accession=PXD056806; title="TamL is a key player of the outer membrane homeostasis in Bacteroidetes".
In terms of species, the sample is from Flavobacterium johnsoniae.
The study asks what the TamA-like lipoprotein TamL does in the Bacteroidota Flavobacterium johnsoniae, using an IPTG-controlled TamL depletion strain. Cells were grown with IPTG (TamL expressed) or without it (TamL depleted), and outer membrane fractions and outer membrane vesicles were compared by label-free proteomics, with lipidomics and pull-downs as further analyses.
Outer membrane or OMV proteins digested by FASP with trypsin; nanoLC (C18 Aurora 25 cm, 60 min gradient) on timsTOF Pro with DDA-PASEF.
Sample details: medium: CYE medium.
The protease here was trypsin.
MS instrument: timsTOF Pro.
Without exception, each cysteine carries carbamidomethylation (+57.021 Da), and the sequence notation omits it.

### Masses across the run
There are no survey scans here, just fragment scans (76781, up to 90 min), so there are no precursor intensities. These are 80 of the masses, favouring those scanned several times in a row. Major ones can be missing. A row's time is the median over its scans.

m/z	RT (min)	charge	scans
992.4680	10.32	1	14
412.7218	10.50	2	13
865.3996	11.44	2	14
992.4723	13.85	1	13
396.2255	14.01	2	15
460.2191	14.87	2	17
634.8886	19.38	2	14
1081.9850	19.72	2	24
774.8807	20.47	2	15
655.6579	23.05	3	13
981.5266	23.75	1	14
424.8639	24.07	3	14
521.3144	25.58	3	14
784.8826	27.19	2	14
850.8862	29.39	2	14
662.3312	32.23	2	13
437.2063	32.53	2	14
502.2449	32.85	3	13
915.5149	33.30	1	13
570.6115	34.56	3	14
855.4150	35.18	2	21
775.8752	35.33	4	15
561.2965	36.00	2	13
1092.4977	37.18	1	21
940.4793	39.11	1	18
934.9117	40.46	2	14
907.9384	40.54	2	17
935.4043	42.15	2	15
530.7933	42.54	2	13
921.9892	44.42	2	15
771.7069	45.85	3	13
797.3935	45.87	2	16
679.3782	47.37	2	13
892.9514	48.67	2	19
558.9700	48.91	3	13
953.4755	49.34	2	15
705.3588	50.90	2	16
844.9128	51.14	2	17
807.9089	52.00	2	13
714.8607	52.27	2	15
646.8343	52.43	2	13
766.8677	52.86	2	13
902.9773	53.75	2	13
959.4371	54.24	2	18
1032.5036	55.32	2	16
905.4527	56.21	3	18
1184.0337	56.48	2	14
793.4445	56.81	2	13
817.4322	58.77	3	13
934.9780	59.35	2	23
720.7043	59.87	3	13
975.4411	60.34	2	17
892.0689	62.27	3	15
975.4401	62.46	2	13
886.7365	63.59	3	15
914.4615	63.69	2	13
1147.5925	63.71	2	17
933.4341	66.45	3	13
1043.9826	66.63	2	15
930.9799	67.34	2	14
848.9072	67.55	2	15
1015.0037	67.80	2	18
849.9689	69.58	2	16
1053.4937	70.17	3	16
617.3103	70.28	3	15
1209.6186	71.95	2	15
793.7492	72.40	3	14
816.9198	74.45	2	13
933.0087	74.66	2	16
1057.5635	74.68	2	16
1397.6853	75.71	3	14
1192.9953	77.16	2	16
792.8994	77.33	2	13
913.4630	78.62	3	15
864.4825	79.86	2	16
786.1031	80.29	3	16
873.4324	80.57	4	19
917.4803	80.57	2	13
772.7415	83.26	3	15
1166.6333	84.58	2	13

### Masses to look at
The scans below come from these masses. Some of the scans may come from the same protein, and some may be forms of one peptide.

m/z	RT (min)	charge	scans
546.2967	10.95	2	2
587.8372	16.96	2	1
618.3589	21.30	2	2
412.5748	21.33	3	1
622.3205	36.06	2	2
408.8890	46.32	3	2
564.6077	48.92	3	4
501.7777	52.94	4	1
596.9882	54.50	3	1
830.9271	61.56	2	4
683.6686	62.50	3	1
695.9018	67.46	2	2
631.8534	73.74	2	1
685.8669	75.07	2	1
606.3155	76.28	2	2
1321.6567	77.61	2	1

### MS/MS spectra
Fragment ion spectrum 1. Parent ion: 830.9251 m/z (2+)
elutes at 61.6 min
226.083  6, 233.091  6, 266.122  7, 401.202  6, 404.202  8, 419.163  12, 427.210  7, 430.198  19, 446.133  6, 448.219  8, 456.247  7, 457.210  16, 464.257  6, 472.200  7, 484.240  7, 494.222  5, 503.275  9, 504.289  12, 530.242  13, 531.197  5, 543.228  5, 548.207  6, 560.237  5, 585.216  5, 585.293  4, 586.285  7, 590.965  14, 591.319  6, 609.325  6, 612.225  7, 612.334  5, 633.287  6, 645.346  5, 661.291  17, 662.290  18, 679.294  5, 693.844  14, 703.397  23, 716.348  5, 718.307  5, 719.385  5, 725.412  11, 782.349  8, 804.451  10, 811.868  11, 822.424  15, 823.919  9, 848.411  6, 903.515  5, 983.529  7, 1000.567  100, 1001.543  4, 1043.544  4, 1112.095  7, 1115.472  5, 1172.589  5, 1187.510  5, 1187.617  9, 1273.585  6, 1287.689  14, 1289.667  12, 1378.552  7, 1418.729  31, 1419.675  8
Peak identities: y4+ 503.275 | y6+ 703.397 | y7+ 804.451 | y8+ 903.515 | y9+ 1000.567 | y12+ 1287.689 | y13+ 1418.729 | b6+ 661.291 | y9-NH3+ 983.529 | b4-H2O+ 457.210 | precursor-NH3++ 822.424 | int(EMTG) 419.163 | int(PVTISN) 612.334
Matches: {"LEMTGEPVTISNIEK": "almost certain, 99%"}

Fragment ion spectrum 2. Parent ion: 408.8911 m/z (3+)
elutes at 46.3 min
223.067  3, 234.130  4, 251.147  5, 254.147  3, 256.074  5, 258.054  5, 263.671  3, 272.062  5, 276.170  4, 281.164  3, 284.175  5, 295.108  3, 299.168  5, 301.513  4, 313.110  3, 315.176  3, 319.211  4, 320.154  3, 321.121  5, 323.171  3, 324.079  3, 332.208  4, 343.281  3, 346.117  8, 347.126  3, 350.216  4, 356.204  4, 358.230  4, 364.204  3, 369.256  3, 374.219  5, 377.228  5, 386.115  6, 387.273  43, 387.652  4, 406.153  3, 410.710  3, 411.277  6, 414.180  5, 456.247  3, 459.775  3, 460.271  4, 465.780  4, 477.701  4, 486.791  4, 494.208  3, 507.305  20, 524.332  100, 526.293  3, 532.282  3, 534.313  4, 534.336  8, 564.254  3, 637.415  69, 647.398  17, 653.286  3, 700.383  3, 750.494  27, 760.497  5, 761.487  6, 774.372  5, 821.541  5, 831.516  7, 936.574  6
Peak identities: y3+ 387.273 | y4+ 524.332 | y5+ 637.415 | y5++ 319.211 | y6+ 750.494 | y7+ 821.541 | y7++ 411.277 | y4-NH3+ 507.305 | b3-H2O+ 386.115 | int(CNA) 346.117
Matches: {"ECNAIIHVLR": "almost certain, 99%"}

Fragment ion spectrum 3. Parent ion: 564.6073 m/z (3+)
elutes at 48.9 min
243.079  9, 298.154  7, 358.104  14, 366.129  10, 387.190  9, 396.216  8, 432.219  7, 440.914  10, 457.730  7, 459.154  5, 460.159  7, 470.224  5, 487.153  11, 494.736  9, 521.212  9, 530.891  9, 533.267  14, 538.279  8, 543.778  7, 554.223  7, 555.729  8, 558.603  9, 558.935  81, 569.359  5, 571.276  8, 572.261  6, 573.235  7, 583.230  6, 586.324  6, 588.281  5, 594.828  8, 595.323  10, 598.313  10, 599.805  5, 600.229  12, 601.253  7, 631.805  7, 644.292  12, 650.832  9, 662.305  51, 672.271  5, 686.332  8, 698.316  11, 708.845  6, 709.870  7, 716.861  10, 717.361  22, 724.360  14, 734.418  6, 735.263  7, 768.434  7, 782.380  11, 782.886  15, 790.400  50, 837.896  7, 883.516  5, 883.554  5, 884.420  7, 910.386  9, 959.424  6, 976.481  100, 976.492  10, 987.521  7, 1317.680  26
Peak identities: y3+ 432.219 | y4+ 533.267 | y5+ 662.305 | y6+ 790.400 | y7+ 976.481 | y8++ 538.279 | y9++ 594.828 | y10+ 1317.680 | y11++ 716.861 | y12++ 782.380 | y5-H2O+ 644.292 | y6-NH3++ 387.190 | y10-NH3++ 650.832 | b2-NH3+ 243.079 | b3-NH3+ 358.104 | b4-NH3+ 487.153 | b5-NH3+ 600.229 | b6-H2O+ 698.316 | b9-H2O++ 571.276 | precursor-H2O+++ 558.603 | precursor-NH3+++ 558.935 | y12++ isotope 782.886
Matches: {"QMDELVWKETEQR": "almost certain, 99%"}

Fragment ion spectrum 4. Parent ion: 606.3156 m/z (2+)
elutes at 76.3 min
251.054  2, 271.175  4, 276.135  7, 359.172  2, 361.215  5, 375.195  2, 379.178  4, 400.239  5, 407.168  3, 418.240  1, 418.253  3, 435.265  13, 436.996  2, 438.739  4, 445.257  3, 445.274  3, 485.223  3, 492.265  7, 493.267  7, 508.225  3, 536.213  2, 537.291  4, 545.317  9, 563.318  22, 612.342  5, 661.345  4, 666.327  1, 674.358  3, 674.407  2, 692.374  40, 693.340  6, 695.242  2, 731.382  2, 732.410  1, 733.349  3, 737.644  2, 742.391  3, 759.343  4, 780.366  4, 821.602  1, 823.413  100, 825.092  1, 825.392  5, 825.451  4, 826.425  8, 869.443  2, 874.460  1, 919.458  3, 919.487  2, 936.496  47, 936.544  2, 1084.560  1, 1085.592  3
Peak identities: y3+ 435.265 | y5+ 692.374 | y6+ 823.413 | y7+ 936.496 | b3+ 276.135 | y2-NH3+ 271.175 | y3-NH3+ 418.240 | y4-H2O+ 545.317 | y5-H2O+ 674.358 | y7-NH3+ 919.458 | b7-H2O+ 759.343
Matches: {"GAFIMEQFLR": "highly likely, 90%"}

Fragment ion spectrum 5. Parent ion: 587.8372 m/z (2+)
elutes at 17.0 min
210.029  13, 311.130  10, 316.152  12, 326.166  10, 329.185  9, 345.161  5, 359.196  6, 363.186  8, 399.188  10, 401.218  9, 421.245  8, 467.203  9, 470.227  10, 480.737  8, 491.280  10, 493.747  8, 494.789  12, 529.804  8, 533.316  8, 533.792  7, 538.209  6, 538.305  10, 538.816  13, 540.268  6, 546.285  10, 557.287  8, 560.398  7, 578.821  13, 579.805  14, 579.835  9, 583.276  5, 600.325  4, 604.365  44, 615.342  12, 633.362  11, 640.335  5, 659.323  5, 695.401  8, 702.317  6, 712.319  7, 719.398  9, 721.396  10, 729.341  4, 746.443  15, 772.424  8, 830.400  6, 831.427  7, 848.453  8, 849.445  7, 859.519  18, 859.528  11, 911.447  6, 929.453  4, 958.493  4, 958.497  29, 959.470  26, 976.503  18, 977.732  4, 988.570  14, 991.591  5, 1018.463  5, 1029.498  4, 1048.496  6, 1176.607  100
Peak identities: y5+ 633.362 | y6+ 746.443 | y7+ 859.528 | y8+ 988.570 | y8++ 494.789 | y9++ 538.305 | b3+ 316.152 | y5-H2O+ 615.342
Matches: {"VSELLTEKQK": "almost certain, 99%"}
Another precursor seems to contribute: SLQEDIKDTK (2+, m/z 588.81): b3+ 329.185 | y3+ 363.186 | y5+ 604.365 | y6+ 719.398 | y8+ 976.503

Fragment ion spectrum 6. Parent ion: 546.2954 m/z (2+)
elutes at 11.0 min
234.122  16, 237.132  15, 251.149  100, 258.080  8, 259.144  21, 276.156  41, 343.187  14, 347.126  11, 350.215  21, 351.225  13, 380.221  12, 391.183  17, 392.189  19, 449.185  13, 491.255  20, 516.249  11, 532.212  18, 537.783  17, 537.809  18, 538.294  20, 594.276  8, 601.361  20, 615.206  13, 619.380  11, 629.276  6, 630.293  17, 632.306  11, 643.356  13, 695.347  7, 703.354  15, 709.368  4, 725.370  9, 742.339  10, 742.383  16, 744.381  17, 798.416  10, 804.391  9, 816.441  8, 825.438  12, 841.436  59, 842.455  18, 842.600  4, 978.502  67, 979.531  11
Peak identities: y2+ 276.156 | y3+ 391.183 | y6+ 742.383 | y7+ 841.436 | y8+ 978.502 | b2+ 251.149 | b3+ 350.215 | b7+ 816.441 | b7-H2O+ 798.416 | precursor-NH3++ 537.783
Matches: {"LHVLHTDEK": "almost certain, 99%"}

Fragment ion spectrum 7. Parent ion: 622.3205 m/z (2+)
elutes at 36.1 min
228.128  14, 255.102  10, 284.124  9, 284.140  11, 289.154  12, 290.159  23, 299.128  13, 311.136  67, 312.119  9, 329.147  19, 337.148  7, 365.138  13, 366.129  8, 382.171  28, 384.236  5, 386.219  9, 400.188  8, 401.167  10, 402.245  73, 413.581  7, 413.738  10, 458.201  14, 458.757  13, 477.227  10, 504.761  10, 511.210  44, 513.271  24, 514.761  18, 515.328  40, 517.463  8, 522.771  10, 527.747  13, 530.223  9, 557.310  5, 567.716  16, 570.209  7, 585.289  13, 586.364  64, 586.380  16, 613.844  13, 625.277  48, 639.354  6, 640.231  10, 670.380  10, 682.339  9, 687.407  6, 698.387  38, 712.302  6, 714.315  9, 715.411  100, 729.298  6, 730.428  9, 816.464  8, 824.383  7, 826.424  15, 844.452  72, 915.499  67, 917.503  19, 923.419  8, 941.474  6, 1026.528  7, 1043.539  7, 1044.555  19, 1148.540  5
Peak identities: y3+ 402.245 | y4+ 515.328 | y5+ 586.364 | y6+ 715.411 | y7+ 844.452 | y8+ 915.499 | y9+ 1043.539 | b3+ 329.147 | b4+ 400.188 | b7+ 729.298 | y3-H2O+ 384.236 | y6-NH3+ 698.387 | y9-NH3+ 1026.528 | y9-H2O++ 513.271 | b3-H2O+ 311.136 | b3-NH3+ 312.119 | b4-H2O+ 382.171 | b5-H2O+ 511.210 | b8-H2O+ 824.383 | int(AEEA) 401.167
Matches: {"EAQAEEALLNR": "almost certain, 99%"}

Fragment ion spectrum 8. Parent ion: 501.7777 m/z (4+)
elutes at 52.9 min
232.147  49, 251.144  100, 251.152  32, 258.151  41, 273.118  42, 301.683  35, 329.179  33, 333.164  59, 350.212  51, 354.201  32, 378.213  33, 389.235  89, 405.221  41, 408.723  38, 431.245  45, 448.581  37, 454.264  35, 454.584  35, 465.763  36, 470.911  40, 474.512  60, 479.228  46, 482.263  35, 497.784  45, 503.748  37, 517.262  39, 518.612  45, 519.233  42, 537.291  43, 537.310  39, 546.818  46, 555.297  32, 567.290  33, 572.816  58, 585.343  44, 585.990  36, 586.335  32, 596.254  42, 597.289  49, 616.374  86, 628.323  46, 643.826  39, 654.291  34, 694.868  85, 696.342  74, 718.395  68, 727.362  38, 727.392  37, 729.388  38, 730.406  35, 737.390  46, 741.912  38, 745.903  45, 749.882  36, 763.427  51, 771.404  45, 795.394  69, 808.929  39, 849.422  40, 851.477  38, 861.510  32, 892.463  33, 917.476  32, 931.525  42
Peak identities: y3+ 389.235 | y5+ 616.374 | y6+ 763.427 | y8+ 931.525 | y13++ 771.404 | b2+ 251.152 | b3+ 350.212 | b7++ 408.723 | b9++ 537.291 | b10++ 572.816 | b12++ 694.868 | y11-NH3++ 643.826 | int(PFVQI) 585.343
Matches: {"LHVLHTDEKAPFVQIEK": "almost certain, 99%"}

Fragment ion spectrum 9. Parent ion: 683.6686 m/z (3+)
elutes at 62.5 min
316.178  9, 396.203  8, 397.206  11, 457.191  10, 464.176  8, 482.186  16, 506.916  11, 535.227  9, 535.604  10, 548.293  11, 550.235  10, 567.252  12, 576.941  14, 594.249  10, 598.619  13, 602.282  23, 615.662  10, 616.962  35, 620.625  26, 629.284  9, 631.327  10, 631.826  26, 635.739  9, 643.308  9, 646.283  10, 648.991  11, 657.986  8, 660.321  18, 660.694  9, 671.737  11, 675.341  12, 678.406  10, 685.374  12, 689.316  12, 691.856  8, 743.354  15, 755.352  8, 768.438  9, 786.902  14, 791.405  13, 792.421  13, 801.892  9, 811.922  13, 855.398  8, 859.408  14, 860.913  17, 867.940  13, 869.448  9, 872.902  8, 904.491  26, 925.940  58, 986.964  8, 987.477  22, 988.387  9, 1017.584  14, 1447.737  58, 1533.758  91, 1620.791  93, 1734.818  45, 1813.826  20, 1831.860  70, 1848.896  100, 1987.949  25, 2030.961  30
Peak identities: y4+ 548.293 | y6+ 791.405 | y6++ 396.203 | y7+ 904.491 | y8+ 1017.584 | y10++ 631.327 | y13+ 1533.758 | y14+ 1620.791 | y15+ 1734.818 | y16+ 1848.896 | y16+++ 616.962 | y5-NH3+ 646.283 | y14-H2O++ 801.892 | y15-NH3++ 859.408 | y16-NH3+ 1831.860
Matches: {"SLNNSSGQDEIIKDIEMR": "almost certain, 99%"}

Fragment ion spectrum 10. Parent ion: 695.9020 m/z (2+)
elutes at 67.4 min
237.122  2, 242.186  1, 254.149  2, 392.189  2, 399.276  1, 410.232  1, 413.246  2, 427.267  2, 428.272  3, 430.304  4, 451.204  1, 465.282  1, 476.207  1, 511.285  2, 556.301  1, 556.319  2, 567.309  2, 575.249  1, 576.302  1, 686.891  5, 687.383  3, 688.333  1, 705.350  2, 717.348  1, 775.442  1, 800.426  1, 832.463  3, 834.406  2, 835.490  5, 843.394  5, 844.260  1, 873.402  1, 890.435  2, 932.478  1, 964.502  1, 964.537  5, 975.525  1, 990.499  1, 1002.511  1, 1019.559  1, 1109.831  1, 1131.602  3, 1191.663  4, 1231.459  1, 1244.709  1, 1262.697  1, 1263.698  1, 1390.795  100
Peak identities: y4+ 430.304 | y7+ 835.490 | y8+ 964.537 | y10+ 1191.663 | y11+ 1262.697 | b4+ 427.267 | b5+ 556.301 | b7+ 832.463 | b10+ 1131.602 | b11+ 1244.709 | y2-H2O+ 242.186 | b4-NH3+ 410.232 | precursor-H2O++ 686.891 | precursor-NH3++ 687.383 | precursor+ 1390.795 | y11+ isotope 1263.698
Matches: {"KANIEYLEGLIK": "almost certain, 99%"}

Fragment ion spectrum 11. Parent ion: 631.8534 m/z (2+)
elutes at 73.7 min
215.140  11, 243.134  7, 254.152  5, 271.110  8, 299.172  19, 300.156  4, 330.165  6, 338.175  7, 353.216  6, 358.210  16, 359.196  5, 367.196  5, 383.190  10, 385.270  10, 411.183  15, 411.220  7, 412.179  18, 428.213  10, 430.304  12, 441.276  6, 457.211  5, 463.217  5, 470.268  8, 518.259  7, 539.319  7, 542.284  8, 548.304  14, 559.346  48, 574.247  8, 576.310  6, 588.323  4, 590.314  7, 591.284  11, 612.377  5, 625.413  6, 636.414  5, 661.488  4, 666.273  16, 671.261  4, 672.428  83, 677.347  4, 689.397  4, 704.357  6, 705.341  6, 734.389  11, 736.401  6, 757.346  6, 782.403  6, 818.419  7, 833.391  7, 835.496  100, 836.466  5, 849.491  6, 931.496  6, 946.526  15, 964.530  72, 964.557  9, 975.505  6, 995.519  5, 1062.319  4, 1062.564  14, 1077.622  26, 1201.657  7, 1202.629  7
Compared with scan 10, the neutral mass is about 128.10 Da lighter. The peaks in common include that scan's y4+, y7+ and y8+. Shifted by that mass: that scan's b4+ to 299.172 (b3+ here), b5+ to 428.213 (b4+ here), b7+ to 704.357 (b6+ here).
Peak identities: y4+ 430.304 | y5+ 559.346 | y6+ 672.428 | y7+ 835.496 | y8+ 964.530 | y9+ 1077.622 | y9++ 539.319 | b3+ 299.172 | b4+ 428.213 | b5+ 591.284 | b6+ 704.357 | b7+ 833.391 | y8-H2O+ 946.526 | b4-NH3+ 411.183 | b5-NH3+ 574.247 | int(IE-CO) 215.140 | int(IE) 243.134 | int(LEG) 300.156 | int(YLEG) 463.217
Matches: {"ANIEYLEGLIK": "almost certain, 99%"}

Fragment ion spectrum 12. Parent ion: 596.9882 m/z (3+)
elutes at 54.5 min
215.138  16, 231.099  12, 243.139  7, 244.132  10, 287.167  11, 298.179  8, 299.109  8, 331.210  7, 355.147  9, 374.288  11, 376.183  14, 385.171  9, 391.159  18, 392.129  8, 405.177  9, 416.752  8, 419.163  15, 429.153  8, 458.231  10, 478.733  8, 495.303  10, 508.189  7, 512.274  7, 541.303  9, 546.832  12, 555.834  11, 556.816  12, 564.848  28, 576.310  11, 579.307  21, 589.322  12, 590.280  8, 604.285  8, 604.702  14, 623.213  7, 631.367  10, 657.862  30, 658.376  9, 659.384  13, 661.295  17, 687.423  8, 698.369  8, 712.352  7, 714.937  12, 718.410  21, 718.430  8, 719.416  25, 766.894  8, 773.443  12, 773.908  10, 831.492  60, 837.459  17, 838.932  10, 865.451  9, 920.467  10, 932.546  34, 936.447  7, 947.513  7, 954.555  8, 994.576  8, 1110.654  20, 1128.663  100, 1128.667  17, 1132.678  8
Relative to scan 1, this peptide measures about 128.11 Da heavier. The peaks in common include that scan's b6+. Shifted by that mass: that scan's y4+ to 631.367 (y5+ here), y6+ to 831.492 (y7+ here), y7+ to 932.546 (y8+ here), y9+ to 1128.663 (y10+ here).
Peak identities: y5+ 631.367 | y6+ 718.410 | y7+ 831.492 | y8+ 932.546 | y10+ 1128.663 | y12++ 657.862 | y14++ 773.908 | b2+ 243.139 | b6+ 661.295 | y10-H2O+ 1110.654 | y10-H2O++ 555.834 | a2+ 215.138 | int(PVT) 298.179 | int(TGEP) 385.171 | int(EMTG) 419.163
Matches: {"LEMTGEPVTISNIEKK": "highly likely, 90%"}

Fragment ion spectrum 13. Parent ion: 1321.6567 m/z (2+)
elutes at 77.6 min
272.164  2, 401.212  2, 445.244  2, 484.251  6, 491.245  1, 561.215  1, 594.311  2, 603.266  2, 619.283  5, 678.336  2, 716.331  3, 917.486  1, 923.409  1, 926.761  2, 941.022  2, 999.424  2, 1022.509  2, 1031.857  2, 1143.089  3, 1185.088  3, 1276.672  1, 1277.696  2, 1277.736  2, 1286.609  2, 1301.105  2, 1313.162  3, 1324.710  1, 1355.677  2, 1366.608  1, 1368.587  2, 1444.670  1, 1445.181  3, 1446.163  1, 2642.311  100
Peak identities: y4+ 484.251 | b6+ 619.283 | b7+ 716.331 | b12+ 1366.608 | precursor+ 2642.311
Matches: {"AQSANFPFCTIEPNIGVVNVPDPR": "about even, 60%", "none of these": "about even, 40%"}

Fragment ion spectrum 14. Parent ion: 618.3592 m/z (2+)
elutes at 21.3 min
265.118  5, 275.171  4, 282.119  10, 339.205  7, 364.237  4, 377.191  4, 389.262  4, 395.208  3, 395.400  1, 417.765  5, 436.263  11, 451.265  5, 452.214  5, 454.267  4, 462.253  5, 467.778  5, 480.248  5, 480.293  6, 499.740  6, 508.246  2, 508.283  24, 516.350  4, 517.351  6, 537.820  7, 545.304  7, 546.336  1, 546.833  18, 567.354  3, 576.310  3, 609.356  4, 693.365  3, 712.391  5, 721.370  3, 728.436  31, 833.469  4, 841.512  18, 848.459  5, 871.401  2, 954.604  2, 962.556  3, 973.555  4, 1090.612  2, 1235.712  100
Peak identities: y2+ 275.171 | y4+ 516.350 | y6+ 728.436 | y7+ 841.512 | y8+ 954.604 | y9++ 546.336 | b3+ 282.119 | b4+ 395.208 | b5+ 508.283 | b8+ 848.459 | b10++ 545.304 | y9-NH3++ 537.820 | b4-H2O+ 377.191 | a5+ 480.293 | precursor-H2O++ 609.356 | precursor+ 1235.712 | int(IPDK) 454.267
Matches: {"SGHIIPDKLQK": "almost certain, 99%"}

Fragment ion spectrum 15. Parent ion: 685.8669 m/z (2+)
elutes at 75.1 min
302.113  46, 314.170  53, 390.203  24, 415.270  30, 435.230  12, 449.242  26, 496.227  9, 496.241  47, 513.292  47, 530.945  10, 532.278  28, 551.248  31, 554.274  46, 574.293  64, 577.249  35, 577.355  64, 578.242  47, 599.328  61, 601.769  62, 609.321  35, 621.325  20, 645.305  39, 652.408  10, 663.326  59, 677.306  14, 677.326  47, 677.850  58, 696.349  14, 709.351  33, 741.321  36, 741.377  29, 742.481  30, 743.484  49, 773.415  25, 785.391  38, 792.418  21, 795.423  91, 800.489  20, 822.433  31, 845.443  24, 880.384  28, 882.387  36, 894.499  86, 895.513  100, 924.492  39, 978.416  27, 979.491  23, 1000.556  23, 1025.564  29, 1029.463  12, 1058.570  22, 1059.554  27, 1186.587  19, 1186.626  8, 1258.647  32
Peak identities: y4+ 496.241 | y5+ 609.321 | y6+ 696.349 | y7+ 795.423 | y8+ 894.499 | y10+ 1186.587 | b3+ 314.170
Matches: {"IAEYVVSLFDSK": "almost certain, 99%"}

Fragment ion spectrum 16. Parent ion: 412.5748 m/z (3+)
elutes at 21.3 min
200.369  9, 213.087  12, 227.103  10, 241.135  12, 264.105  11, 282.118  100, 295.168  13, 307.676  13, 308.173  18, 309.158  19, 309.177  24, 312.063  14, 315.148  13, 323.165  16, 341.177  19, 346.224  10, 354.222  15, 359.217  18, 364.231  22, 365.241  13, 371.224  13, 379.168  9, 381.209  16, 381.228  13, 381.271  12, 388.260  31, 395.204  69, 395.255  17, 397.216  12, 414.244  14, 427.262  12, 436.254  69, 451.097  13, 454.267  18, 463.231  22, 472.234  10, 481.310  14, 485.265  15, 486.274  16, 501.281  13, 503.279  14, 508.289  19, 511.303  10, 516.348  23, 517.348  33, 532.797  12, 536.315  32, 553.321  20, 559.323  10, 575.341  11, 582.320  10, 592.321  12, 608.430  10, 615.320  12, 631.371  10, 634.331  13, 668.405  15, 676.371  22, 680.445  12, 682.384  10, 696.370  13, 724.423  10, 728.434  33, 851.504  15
Same neutral mass as scan 14, in a different charge state and at about the same time. Shared peaks include that scan's b3+, b4+, b5+, y4+ and y6+.
Peak identities: y3+ 388.260 | y4+ 516.348 | y5+ 631.371 | y6+ 728.434 | b3+ 282.118 | b4+ 395.204 | b5+ 508.289 | y3-NH3+ 371.224 | y5-NH3++ 307.676 | b3-H2O+ 264.105 | int(GHI) 308.173 | int(HII) 364.231 | int(IPDK) 454.267 | int(PDKLQ) 582.320
Matches: {"SGHIIPDKLQK": "almost certain, 99%"}

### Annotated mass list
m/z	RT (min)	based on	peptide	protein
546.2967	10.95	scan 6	LHVLHTDEK	Phage shock protein C, PspC (A5FNI3)
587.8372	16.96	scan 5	VSELLTEKQK	Phage shock protein C, PspC (A5FNI3)
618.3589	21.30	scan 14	SGHIIPDKLQK	Metal dependent phosphohydrolase (A5FBE2)
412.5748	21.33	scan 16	SGHIIPDKLQK	Metal dependent phosphohydrolase (A5FBE2)
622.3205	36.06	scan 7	EAQAEEALLNR	ychF
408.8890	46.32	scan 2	ECNAIIHVLR	ychF
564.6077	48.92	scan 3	QMDELVWKETEQR	Metal dependent phosphohydrolase (A5FBE2)
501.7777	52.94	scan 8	LHVLHTDEKAPFVQIEK	Phage shock protein C, PspC (A5FNI3)
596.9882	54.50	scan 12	LEMTGEPVTISNIEKK	Phage shock protein C, PspC (A5FNI3)
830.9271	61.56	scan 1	LEMTGEPVTISNIEK	Phage shock protein C, PspC (A5FNI3)
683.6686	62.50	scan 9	SLNNSSGQDEIIKDIEMR	Phage shock protein C, PspC (A5FNI3)
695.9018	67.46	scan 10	KANIEYLEGLIK	Metal dependent phosphohydrolase (A5FBE2)
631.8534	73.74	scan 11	ANIEYLEGLIK	Metal dependent phosphohydrolase (A5FBE2)
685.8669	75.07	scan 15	IAEYVVSLFDSK	Metal dependent phosphohydrolase (A5FBE2)
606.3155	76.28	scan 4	GAFIMEQFLR	Metal dependent phosphohydrolase (A5FBE2)
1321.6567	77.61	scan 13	AQSANFPFCTIEPNIGVVNVPDPR (uncertain)	ychF, if the peptide is right

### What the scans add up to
- Scans 1, 5, 6, 8, 9 and 12: 6 peptides of Phage shock protein C, PspC (Fjoh_0196, A5FNI3). These scans cover residues 34-61, 171-186 and 404-420 of its 578 residues.
- Scans 2 and 7: 2 peptides of Ribosome-binding ATPase YchF (ychF, A5FH20). These scans cover residues 94-103 and 155-165 of its 364 residues. Scan 13 may belong here too.
- Scans 3, 4, 10, 11, 14, 15 and 16: 6 peptides of Metal dependent phosphohydrolase (Fjoh_4472, A5FBE2). These scans cover residues 12-23, 83-92, 140-163 and 187-198 of its 200 residues.